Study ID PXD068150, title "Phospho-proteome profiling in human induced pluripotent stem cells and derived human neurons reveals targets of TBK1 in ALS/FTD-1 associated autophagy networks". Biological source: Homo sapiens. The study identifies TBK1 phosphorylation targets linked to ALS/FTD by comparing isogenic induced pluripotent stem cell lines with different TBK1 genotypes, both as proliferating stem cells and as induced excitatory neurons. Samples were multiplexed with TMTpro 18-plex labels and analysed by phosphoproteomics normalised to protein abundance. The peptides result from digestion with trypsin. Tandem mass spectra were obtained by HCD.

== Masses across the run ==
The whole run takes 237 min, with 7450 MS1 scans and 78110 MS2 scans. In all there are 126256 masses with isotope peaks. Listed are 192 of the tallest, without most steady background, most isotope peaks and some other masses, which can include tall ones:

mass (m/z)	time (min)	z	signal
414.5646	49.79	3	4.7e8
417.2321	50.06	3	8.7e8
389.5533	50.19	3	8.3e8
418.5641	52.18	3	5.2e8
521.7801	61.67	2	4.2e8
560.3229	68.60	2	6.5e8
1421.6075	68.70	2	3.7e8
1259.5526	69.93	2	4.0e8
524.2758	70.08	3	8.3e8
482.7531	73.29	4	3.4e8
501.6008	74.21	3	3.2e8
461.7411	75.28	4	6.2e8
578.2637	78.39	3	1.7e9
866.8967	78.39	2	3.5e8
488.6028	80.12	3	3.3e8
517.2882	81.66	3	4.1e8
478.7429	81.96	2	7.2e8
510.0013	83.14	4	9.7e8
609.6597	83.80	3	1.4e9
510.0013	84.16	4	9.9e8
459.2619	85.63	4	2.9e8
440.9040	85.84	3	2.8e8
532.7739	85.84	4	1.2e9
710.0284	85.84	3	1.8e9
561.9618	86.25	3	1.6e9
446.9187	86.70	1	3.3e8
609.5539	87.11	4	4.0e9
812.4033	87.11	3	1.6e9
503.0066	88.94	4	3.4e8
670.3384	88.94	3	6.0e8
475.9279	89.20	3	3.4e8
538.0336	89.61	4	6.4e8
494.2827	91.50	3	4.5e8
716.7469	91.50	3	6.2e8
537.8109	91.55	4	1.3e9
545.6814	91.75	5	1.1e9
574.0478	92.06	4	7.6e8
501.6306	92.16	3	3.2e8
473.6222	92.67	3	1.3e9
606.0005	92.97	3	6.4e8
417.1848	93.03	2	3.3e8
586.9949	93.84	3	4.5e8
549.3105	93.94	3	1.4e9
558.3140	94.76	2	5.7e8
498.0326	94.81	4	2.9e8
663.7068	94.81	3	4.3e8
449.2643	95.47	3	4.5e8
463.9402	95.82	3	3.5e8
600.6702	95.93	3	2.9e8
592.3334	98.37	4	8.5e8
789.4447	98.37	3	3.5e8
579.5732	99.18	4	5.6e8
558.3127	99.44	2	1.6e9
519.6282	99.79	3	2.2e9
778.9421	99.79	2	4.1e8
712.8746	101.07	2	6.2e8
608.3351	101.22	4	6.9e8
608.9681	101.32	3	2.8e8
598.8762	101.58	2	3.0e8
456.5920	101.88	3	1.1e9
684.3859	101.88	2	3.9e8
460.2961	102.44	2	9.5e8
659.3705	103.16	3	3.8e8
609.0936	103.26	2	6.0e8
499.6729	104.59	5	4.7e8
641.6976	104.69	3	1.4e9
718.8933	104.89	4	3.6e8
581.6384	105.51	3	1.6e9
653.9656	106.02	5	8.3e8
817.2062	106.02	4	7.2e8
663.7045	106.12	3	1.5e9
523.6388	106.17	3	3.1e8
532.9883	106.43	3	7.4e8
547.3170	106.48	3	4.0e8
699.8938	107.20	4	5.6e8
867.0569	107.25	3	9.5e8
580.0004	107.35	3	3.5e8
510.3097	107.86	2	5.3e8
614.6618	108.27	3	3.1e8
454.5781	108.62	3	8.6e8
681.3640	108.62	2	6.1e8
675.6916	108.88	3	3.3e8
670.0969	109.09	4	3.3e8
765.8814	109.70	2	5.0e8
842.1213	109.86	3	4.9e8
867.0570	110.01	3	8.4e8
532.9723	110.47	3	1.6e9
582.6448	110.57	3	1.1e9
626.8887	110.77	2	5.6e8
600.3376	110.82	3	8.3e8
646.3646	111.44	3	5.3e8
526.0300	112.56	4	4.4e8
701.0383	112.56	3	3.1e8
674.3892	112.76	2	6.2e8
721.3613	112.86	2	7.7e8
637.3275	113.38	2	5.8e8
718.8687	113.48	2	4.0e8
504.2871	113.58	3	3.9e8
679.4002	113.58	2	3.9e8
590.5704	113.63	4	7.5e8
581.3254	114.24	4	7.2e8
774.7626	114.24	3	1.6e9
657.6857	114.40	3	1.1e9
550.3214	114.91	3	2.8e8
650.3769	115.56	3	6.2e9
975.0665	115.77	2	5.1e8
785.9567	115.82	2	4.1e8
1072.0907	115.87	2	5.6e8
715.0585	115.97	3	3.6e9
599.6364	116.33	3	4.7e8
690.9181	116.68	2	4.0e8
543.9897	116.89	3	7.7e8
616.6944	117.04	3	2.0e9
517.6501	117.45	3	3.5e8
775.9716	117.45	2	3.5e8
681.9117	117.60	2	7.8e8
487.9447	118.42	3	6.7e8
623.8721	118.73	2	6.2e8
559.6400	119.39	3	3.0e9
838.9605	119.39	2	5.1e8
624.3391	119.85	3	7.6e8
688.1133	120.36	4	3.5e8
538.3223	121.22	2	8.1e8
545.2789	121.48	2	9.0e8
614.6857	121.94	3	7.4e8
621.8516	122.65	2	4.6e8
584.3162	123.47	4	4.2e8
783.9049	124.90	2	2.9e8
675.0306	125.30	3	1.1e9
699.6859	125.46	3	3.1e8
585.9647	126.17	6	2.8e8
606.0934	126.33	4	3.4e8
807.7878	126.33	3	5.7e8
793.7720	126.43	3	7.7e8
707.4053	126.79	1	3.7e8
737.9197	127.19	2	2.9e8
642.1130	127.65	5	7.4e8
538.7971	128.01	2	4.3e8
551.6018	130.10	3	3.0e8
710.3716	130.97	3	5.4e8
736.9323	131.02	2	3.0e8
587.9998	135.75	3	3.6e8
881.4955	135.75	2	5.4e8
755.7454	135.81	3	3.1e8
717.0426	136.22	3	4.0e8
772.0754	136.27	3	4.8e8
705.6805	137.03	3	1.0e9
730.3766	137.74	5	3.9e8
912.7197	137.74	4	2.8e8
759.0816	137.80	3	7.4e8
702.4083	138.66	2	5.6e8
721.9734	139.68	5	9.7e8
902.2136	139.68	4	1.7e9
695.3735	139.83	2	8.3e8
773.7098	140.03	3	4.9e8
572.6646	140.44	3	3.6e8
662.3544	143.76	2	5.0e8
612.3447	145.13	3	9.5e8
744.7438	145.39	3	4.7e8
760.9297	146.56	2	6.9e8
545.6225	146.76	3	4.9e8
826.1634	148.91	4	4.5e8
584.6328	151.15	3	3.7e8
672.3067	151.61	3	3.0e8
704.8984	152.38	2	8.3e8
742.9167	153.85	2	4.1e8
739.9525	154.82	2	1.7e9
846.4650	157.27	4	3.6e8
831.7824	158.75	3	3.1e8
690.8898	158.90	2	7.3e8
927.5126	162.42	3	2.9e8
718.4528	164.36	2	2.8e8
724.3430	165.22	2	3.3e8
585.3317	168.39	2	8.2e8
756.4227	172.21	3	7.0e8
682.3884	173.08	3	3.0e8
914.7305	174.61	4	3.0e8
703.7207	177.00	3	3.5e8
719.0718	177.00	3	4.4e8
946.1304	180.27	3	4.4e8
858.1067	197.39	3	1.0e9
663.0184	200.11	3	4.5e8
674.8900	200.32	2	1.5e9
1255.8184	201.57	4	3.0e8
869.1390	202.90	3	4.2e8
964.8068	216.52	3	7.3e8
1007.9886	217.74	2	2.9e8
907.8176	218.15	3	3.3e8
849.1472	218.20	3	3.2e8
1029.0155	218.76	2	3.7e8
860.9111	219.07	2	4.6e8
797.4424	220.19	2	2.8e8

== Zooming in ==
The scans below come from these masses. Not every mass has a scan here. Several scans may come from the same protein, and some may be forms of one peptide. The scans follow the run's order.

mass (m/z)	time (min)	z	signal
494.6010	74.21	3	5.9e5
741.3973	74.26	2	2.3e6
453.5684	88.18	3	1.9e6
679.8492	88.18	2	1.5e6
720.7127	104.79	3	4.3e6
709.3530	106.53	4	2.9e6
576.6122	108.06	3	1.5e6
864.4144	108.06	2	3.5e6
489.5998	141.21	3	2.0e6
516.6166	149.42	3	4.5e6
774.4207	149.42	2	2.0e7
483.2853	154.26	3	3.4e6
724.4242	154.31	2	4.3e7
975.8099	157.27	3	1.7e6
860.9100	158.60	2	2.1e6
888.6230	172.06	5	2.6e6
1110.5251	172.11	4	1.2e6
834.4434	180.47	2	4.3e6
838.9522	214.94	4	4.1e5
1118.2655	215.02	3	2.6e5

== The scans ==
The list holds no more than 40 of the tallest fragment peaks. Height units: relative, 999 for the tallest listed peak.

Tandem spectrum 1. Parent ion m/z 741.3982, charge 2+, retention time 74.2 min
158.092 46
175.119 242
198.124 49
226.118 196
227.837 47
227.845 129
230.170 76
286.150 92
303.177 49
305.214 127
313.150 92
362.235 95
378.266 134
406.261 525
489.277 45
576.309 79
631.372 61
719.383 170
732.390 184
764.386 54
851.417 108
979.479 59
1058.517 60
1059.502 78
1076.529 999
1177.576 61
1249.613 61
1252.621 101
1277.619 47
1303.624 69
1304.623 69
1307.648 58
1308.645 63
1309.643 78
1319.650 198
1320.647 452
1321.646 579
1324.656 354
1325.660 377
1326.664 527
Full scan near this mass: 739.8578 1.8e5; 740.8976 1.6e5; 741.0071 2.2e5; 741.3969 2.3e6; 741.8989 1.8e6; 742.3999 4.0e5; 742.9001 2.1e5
Identified fragments:
158.09 → y1-NH3
175.12 → y1
198.12 → internal PQ-CO
226.12 → internal PQ
286.15 → y2-NH3
303.18 → y2
305.21 → tag ion
313.15 → internal PQS
378.27 → a1
406.26 → b1
489.28 → y4
576.31 → y5
631.37 → b3
732.39 → p-H2O 2+
764.39 → y7
851.42 → y8
979.48 → y9
1058.52 → y10-H2O
1059.50 → y10-NH3
1076.53 → y10
Candidate sequences:
1. (+304.21)-TPQSSTSSVQR [0.99]
Protein: Sex comb on midleg-like protein 2 (SCML2, Q9UQR0)

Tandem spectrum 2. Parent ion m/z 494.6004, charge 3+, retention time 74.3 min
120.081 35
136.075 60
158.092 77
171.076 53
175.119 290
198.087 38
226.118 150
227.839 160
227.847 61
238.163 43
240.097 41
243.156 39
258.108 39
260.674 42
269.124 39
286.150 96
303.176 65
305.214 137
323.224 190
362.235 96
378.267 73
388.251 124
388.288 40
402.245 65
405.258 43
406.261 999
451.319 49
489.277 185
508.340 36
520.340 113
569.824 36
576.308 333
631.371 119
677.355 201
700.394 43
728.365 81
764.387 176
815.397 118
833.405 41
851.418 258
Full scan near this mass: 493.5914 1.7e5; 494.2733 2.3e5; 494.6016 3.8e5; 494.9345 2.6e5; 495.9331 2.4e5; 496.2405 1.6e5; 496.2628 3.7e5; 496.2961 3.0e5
Same neutral mass as scan 1, in a different charge state and at about the same time. Shared peaks include scan 1's b1, b3, y1, y2, y4, y5, y7 and y8.
Identified fragments:
158.09 → y1-NH3
175.12 → y1
226.12 → internal PQ
286.15 → y2-NH3
303.18 → y2
305.21 → tag ion
378.27 → a1
402.25 → y3
406.26 → b1
489.28 → y4
576.31 → y5
631.37 → b3
677.36 → y6
700.39 → b4-H2O
764.39 → y7
833.41 → y8-H2O
851.42 → y8
Candidate sequences:
1. (+304.21)-TPQSSTSSVQR [0.99]
Protein: Sex comb on midleg-like protein 2 (SCML2, Q9UQR0)

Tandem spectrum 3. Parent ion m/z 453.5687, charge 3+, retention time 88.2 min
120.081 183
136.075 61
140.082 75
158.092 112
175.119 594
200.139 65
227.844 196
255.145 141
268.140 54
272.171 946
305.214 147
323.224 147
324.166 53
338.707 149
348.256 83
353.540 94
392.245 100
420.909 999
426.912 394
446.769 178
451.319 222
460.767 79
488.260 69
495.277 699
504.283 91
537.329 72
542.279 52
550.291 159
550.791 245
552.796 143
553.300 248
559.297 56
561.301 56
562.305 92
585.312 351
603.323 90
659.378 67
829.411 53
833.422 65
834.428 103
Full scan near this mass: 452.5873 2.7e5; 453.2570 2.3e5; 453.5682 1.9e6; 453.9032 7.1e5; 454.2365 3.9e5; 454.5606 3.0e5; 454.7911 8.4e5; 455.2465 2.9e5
Identified fragments:
120.08 → immonium F
158.09 → y1-NH3
175.12 → y1
255.15 → y2-NH3
272.17 → y2
305.21 → tag ion
338.71 → b3 2+
392.25 → b1
420.91 → p-H3PO4 3+
460.77 → b5 2+
488.26 → y4-H3PO4
495.28 → b6-H3PO4 2+
585.31 → y5-H3PO4
659.38 → b3-NH3
Candidate sequences:
1. (+304.21)-SQRPFS(+79.97)PR [0.95]
Protein: Leucine zipper protein 1 (LUZP1, Q86V48)

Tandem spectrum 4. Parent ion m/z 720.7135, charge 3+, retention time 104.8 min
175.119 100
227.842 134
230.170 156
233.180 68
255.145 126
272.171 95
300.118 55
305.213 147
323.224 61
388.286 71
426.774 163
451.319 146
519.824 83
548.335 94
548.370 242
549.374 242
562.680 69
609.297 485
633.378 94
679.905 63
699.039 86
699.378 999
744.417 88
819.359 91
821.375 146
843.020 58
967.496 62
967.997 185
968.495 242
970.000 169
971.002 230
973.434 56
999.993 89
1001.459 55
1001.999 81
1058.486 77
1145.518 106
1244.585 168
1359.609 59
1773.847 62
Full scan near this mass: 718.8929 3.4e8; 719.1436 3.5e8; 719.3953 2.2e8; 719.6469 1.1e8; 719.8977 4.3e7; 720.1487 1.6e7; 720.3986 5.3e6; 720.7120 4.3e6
Identified fragments:
175.12 → y1
255.15 → y2-NH3
272.17 → y2
300.12 → internal PDS
305.21 → tag ion
426.77 → b2 2+
519.82 → b4 2+
548.34 → b5 2+
609.30 → y5
699.38 → p-CH4SO 3+
821.38 → y7
1001.46 → y9-CH4SO
1058.49 → y10-CH4SO
1145.52 → y11-CH4SO
1244.59 → y12-CH4SO
1359.61 → y13-CH4SO
Candidate sequences:
1. (+304.21)-K(+304.21)DVSGPM(+15.99)PDSYSPR [0.99]
Protein: Valine--tRNA ligase (VARS1, P26640)

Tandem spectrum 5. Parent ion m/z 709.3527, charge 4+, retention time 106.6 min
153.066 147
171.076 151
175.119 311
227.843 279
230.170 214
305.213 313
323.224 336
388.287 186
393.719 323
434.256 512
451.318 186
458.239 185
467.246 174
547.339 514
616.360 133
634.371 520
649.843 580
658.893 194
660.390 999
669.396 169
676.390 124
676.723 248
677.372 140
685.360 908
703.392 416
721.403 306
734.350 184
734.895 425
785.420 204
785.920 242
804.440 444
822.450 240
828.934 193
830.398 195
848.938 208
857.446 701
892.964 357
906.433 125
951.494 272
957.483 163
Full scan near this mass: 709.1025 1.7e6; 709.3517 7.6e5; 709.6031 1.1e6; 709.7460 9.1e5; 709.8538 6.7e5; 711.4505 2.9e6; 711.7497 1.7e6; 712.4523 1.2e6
Identified fragments:
175.12 → y1
305.21 → tag ion
434.26 → b1
547.34 → b2
616.36 → b3-H2O
634.37 → b3
649.84 → y12-H3PO4 2+
685.36 → y13-H3PO4 2+
703.39 → b4-H2O
721.40 → b4
734.35 → y13 2+
734.90 → y14-H3PO4 2+
785.42 → y15-H3PO4 2+
785.92 → y15-H3PO4 2+ iso1
804.44 → b5-H2O
822.45 → b5
828.93 → y16-H3PO4 2+
830.40 → y7-H3PO4
857.45 → y17-H3PO4 2+
892.96 → y18-H3PO4 2+
906.43 → y17 2+
951.49 → b6
957.48 → y19-H3PO4 2+
Candidate sequences:
1. (+304.21)-ELSSTEAGSTVAGAALRPSHHS(+79.97)QR selected as M+1 [0.65]
2. (+304.21)-ELSSTEAGSTVAGAALRPS(+79.97)HHSQR selected as M+1 [0.30]
Protein: FK506-binding protein 15 (FKBP15, Q5T1M5)

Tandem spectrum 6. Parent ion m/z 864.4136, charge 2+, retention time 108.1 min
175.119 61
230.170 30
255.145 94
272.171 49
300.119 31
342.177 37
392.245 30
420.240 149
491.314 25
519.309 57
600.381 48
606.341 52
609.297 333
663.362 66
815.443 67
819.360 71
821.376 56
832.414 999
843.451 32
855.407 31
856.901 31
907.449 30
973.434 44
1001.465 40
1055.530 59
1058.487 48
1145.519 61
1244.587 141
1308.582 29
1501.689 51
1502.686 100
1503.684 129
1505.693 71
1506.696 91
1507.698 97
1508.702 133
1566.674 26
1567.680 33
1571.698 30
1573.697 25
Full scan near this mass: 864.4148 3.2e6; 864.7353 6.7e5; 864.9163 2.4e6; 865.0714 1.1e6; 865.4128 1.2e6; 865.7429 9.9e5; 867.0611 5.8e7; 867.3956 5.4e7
Compared with scan 4, this peptide measures about 432.31 Da lighter. Shared peaks include scan 4's y1, y2, y5 and y7.
Identified fragments:
175.12 → y1
255.15 → y2-NH3
272.17 → y2
300.12 → internal PDS
342.18 → y3-NH3
392.25 → a1
420.24 → b1
491.31 → a2
519.31 → b2
606.34 → b3
609.30 → y5
663.36 → b4
821.38 → y7
832.41 → p-CH4SO 2+
843.45 → b6-CH4SO
855.41 → p-H2O 2+
907.45 → b6
1001.47 → y9-CH4SO
1055.53 → b8-CH4SO
1058.49 → y10-CH4SO
1145.52 → y11-CH4SO
1244.59 → y12-CH4SO
1308.58 → y12
Candidate sequences:
1. (+304.21)-DVSGPM(+15.99)PDSYSPR [0.99]
Protein: Valine--tRNA ligase (VARS1, P26640)

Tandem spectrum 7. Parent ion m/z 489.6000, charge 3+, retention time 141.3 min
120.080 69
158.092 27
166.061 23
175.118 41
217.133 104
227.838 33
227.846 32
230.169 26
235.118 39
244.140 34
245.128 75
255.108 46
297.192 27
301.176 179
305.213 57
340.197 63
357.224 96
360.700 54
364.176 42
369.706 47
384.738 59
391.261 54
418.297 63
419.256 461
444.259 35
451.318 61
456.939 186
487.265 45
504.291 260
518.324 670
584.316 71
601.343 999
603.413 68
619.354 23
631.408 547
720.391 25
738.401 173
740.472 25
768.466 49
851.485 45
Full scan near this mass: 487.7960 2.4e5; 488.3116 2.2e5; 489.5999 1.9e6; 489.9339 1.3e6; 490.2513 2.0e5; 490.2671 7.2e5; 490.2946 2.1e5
Identified fragments:
120.08 → immonium F
158.09 → y1-NH3
175.12 → y1
217.13 → internal PF-CO
235.12 → internal HP
244.14 → y2-H3PO4
245.13 → internal PF
301.18 → y5-H3PO4 2+
305.21 → tag ion
357.22 → y3-H3PO4
369.71 → y6-H3PO4 2+
384.74 → b4 2+
391.26 → a1
419.26 → b1
456.94 → p-H3PO4 3+
504.29 → y4-H3PO4
518.32 → b2
601.34 → y5-H3PO4
603.41 → a3
631.41 → b3
738.40 → y6-H3PO4
740.47 → a4
768.47 → b4
851.49 → y7-H3PO4
Candidate sequences:
1. (+304.21)-NVIHPFLS(+79.97)R [0.99]
Protein: Valine--tRNA ligase (VARS1, P26640)

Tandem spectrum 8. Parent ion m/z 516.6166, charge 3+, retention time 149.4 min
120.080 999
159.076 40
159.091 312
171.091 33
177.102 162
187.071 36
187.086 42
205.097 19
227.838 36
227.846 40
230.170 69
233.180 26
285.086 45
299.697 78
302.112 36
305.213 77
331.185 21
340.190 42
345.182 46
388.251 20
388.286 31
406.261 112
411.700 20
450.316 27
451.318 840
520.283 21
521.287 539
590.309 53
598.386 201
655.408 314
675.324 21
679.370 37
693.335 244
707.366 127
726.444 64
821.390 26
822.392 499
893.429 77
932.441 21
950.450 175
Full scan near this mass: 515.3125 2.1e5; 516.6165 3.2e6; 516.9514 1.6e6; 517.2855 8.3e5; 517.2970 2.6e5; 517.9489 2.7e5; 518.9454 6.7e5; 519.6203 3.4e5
Identified fragments:
120.08 → immonium F
159.08 → internal DA-CO
159.09 → immonium W
177.10 → internal GF-CO
187.07 → internal DA
205.10 → internal GF
299.70 → y2 2+
302.11 → internal DW
305.21 → tag ion
406.26 → b1
451.32 → y1
521.29 → b2
598.39 → y2
655.41 → y3
679.37 → a3
707.37 → b3
726.44 → y4
822.39 → b4
893.43 → b5
932.44 → b6-H2O
950.45 → b6
Candidate sequences:
1. (+304.21)-TDWDAGFK(+304.21) [0.99]
Protein: Nuclear cap-binding protein subunit 2 (NCBP2, P52298)

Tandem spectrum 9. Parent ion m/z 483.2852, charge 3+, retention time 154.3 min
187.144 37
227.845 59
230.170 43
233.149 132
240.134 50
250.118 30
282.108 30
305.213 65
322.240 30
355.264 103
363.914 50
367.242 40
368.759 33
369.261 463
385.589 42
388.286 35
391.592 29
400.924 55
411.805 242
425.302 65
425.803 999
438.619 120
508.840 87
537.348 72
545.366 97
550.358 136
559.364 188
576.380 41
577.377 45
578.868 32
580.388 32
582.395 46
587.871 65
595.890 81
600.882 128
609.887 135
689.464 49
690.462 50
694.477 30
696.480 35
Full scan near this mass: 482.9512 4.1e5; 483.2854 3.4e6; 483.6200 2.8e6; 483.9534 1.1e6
Identified fragments:
233.15 → y2
305.21 → tag ion
369.26 → b1 2+
425.80 → b2 2+
508.84 → b4-H3PO4 2+
559.36 → b5-H3PO4 2+
609.89 → b6-H3PO4 2+
Candidate sequences:
1. (+304.21)-K(+304.21)LPS(+79.97)TTL [0.95]
Protein: Ribosomal protein S6 kinase alpha-1 (RPS6KA1, Q15418)

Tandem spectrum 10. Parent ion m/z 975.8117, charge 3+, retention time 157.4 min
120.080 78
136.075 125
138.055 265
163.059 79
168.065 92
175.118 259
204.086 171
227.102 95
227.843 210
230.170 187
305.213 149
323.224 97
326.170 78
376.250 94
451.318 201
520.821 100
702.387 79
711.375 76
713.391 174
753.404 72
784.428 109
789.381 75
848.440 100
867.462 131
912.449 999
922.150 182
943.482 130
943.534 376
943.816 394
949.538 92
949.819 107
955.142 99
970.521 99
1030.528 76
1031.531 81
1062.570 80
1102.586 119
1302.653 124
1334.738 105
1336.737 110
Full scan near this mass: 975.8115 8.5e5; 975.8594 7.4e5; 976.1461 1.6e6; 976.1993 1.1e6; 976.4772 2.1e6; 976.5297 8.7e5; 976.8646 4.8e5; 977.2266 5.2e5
Identified fragments:
120.08 → immonium F
136.08 → immonium Y
175.12 → y1
305.21 → tag ion
520.82 → b4-H3PO4 2+
713.39 → y6
753.40 → b8-H3PO4 2+
784.43 → y7
867.46 → b10-H3PO4 2+
1030.53 → y9-CH4SO
1031.53 → y9-CH4SO iso1
Candidate sequences:
1. (+304.21)-K(+304.21)AYS(+79.97)FC(+57.02)GTVEYM(+15.99)APEVVNR [0.85]
Protein: Ribosomal protein S6 kinase alpha-1 (RPS6KA1, Q15418) (or a close relative)

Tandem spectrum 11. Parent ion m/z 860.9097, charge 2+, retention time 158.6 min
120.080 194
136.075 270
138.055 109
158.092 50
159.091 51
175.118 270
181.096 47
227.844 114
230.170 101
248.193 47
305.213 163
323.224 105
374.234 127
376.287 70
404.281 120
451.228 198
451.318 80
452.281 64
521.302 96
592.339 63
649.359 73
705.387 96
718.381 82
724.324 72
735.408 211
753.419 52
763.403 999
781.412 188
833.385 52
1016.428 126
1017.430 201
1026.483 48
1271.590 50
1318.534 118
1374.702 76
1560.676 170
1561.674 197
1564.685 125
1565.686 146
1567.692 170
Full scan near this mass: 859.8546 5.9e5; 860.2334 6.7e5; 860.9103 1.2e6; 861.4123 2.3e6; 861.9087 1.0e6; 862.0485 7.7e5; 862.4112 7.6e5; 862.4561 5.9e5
Identified fragments:
120.08 → immonium F
136.08 → immonium Y
158.09 → y1-NH3
159.09 → immonium W
175.12 → y1
305.21 → tag ion
376.29 → a1
404.28 → b1
451.23 → y3
705.39 → b3
724.32 → y6
1016.43 → y8
Candidate sequences:
1. (+304.21)-VWDYETGDFER [0.99]
Protein: Platelet-activating factor acetylhydrolase IB subunit beta (PAFAH1B1, P43034)

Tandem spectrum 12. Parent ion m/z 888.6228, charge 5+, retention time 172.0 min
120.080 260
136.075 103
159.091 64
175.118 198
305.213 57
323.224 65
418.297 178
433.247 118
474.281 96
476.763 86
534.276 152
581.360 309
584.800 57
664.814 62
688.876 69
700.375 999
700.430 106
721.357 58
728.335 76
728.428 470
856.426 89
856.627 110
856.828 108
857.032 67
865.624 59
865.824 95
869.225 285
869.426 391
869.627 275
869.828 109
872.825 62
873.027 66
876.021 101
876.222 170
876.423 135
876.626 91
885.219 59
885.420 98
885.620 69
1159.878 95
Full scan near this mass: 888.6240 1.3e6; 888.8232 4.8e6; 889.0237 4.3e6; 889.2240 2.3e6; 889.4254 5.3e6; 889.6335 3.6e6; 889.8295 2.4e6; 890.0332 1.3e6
Identified fragments:
120.08 → immonium F
136.08 → immonium Y
159.09 → immonium W
175.12 → y1
305.21 → tag ion
418.30 → b1
433.25 → b4 2+
474.28 → y3
476.76 → b5 2+
534.28 → b6 2+
581.36 → b2
584.80 → b7 2+
664.81 → b8 2+
688.88 → y8 2+
700.38 → y5
700.43 → a3
721.36 → b9 2+
728.43 → b3
885.22 → p-NH3 5+
885.42 → p-NH3 5+ iso1
885.62 → p-NH3 5+ iso2
Candidate sequences:
1. (+304.21)-LYFHSDTC(+57.02)LPLRPQEM(+15.99)EVDS(+79.97)EDEK(+304.21)DPEWLR [0.90]
Protein: Polycomb protein SUZ12 (SUZ12, Q15022)

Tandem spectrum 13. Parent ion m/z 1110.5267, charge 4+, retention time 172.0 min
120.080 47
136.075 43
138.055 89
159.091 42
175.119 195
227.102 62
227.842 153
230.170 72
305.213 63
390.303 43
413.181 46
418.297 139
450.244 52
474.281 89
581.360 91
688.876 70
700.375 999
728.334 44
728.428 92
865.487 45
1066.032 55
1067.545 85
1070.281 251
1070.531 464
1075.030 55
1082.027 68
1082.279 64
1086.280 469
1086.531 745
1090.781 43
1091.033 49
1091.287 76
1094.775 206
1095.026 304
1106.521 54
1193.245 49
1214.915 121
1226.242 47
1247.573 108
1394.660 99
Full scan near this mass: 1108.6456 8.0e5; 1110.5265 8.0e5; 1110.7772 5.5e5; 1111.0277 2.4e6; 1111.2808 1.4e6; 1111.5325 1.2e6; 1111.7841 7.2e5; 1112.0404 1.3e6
Identified fragments:
120.08 → immonium F
136.08 → immonium Y
159.09 → immonium W
175.12 → y1
305.21 → tag ion
390.30 → a1
413.18 → internal PEW
418.30 → b1
474.28 → y3
581.36 → b2
688.88 → y8 2+
700.38 → y5
728.43 → b3
865.49 → b4
1067.55 → b6
Candidate sequences:
1. (+304.21)-LYFHSDTC(+57.02)LPLRPQEM(+15.99)EVDS(+79.97)EDEK(+304.21)DPEWLR [0.45]
2. (+304.21)-LYFHSDT(+79.97)C(+57.02)LPLRPQEM(+15.99)EVDSEDEK(+304.21)DPEWLR [0.35]
3. (+304.21)-LYFHS(+79.97)DTC(+57.02)LPLRPQEM(+15.99)EVDSEDEK(+304.21)DPEWLR [0.10]
Protein: Polycomb protein SUZ12 (SUZ12, Q15022)

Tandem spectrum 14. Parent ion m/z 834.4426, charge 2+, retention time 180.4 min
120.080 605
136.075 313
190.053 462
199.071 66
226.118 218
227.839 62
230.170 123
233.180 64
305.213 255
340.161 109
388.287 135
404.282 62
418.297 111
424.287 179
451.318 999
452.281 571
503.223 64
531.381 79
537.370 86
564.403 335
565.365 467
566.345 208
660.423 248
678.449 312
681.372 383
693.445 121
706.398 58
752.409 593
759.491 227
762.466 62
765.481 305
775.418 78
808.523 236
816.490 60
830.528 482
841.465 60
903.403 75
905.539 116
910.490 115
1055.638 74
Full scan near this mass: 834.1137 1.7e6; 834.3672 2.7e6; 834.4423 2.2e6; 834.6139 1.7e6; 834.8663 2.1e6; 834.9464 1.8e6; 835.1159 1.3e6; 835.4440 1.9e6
Identified fragments:
120.08 → immonium F
305.21 → tag ion
424.29 → a1
451.32 → y1
452.28 → b1
537.37 → a2
565.37 → b2
566.35 → y2
678.45 → b3
681.37 → y3
752.41 → y4
765.48 → b4
903.40 → y5
Candidate sequences:
1. (+304.21)-FILSC(+47.98)ADDK(+304.21) [0.90]
Protein: Platelet-activating factor acetylhydrolase IB subunit beta (PAFAH1B1, P43034)

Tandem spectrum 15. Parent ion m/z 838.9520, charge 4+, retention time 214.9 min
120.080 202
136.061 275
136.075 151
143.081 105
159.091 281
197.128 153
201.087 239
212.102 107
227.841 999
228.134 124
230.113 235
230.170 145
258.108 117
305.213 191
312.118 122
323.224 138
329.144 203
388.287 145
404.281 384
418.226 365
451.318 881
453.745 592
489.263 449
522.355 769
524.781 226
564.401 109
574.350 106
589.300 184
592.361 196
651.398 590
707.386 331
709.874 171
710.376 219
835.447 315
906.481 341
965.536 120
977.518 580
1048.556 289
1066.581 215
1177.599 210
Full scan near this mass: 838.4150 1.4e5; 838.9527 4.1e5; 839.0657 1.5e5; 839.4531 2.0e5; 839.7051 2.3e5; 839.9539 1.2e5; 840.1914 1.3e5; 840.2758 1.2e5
Identified fragments:
143.08 → internal AA
159.09 → immonium W
201.09 → internal AE
212.10 → internal QT-H2O
228.13 → internal VQ
230.11 → internal QT
258.11 → internal EQ
305.21 → tag ion
329.14 → internal AEQ
404.28 → b1
451.32 → y1
522.36 → y2
574.35 → b3-H2O
592.36 → b3
651.40 → y3
707.39 → b4
710.38 → y9-NH3 2+
835.45 → b5
906.48 → b6
965.54 → y5
977.52 → b7
1048.56 → b8
1066.58 → y6
1177.60 → b9
Candidate sequences:
1. (+304.21)-VSTDQAAAEQLSLVQAELQTQWEAK(+304.21) [0.99]
Protein: FK506-binding protein 15 (FKBP15, Q5T1M5)

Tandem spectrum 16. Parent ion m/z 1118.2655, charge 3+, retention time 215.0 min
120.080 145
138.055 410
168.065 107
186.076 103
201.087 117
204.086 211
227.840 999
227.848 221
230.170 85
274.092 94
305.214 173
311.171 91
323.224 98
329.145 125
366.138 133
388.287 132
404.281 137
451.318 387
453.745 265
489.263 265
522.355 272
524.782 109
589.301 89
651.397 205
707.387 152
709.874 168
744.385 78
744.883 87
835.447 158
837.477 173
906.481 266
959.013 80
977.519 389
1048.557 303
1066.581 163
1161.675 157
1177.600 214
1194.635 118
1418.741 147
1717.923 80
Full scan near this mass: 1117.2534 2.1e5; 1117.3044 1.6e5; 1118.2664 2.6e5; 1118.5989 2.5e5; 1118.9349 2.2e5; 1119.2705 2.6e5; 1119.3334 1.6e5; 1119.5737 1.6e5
The same neutral mass as scan 15, in a different charge state and at about the same time. Shared peaks include scan 15's b6, b7, b8, b9, y1, y2, y3 and y6.
Identified fragments:
201.09 → internal AE
305.21 → tag ion
329.15 → internal AEQ
404.28 → b1
451.32 → y1
522.36 → y2
651.40 → y3
707.39 → b4
835.45 → b5
837.48 → y4
906.48 → b6
959.01 → y14-H2O 2+
977.52 → b7
1048.56 → b8
1066.58 → y6
1177.60 → b9
1194.64 → y7
1418.74 → b11
1717.92 → b14
Candidate sequences:
1. (+304.21)-VSTDQAAAEQLSLVQAELQTQWEAK(+304.21) [0.99]
Protein: FK506-binding protein 15 (FKBP15, Q5T1M5)

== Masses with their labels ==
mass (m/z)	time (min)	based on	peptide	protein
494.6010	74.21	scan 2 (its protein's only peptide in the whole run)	(+304.21)-TPQSSTSSVQR	SCML2 (rests on one peptide)
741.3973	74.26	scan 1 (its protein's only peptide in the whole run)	(+304.21)-TPQSSTSSVQR	SCML2 (rests on one peptide)
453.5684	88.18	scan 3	(+304.21)-SQRPFS(+79.97)PR	LUZP1
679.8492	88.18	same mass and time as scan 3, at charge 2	(+304.21)-SQRPFS(+79.97)PR	LUZP1
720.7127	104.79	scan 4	(+304.21)-K(+304.21)DVSGPM(+15.99)PDSYSPR	VARS1
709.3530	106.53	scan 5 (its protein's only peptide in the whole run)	(+304.21)-ELSSTEAGSTVAGAALRPSHHS(+79.97)QR selected as M+1 (site uncertain)	FKBP15 (rests on one peptide)
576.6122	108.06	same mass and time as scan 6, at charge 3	(+304.21)-DVSGPM(+15.99)PDSYSPR	VARS1
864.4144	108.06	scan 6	(+304.21)-DVSGPM(+15.99)PDSYSPR	VARS1
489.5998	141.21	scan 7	(+304.21)-NVIHPFLS(+79.97)R	VARS1
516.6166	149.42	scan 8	(+304.21)-TDWDAGFK(+304.21)	NCBP2
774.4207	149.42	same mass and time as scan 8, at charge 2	(+304.21)-TDWDAGFK(+304.21)	NCBP2
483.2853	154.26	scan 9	(+304.21)-K(+304.21)LPS(+79.97)TTL	RPS6KA1
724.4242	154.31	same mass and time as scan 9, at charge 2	(+304.21)-K(+304.21)LPS(+79.97)TTL	RPS6KA1
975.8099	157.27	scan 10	(+304.21)-K(+304.21)AYS(+79.97)FC(+57.02)GTVEYM(+15.99)APEVVNR	RPS6KA1 (or a close relative)
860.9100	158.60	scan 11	(+304.21)-VWDYETGDFER	PAFAH1B1
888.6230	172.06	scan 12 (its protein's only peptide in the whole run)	(+304.21)-LYFHSDTC(+57.02)LPLRPQEM(+15.99)EVDS(+79.97)EDEK(+304.21)DPEWLR	SUZ12 (rests on one peptide)
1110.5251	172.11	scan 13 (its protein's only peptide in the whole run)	(+304.21)-LYFHSDTC(+57.02)LPLRPQEM(+15.99)EVDS(+79.97)EDEK(+304.21)DPEWLR (site uncertain)	SUZ12 (rests on one peptide)
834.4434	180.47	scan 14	(+304.21)-FILSC(+47.98)ADDK(+304.21)	PAFAH1B1
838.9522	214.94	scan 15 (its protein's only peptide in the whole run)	(+304.21)-VSTDQAAAEQLSLVQAELQTQWEAK(+304.21)	FKBP15 (rests on one peptide)
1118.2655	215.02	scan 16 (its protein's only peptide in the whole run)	(+304.21)-VSTDQAAAEQLSLVQAELQTQWEAK(+304.21)	FKBP15 (rests on one peptide)

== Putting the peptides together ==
- Scans 4, 6 and 7: 3 peptides of Valine--tRNA ligase (VARS1, P26640). These scans cover residues 290-303 and 563-571 of its 1264 residues.
- Scans 5, 15 and 16: 2 peptides of FK506-binding protein 15 (FKBP15, Q5T1M5). These scans cover residues 784-808 and 1137-1160 of its 1219 residues.
- Scans 9 and 10: 2 peptides of Ribosomal protein S6 kinase alpha-1 (RPS6KA1, Q15418). These scans cover residues 218-236 and 729-735 of its 735 residues. 1 of the peptides could also come from a close relative.
- Scans 11 and 14: 2 peptides of Platelet-activating factor acetylhydrolase IB subunit beta (PAFAH1B1, P43034). These scans cover residues 134-144 and 352-360 of its 410 residues.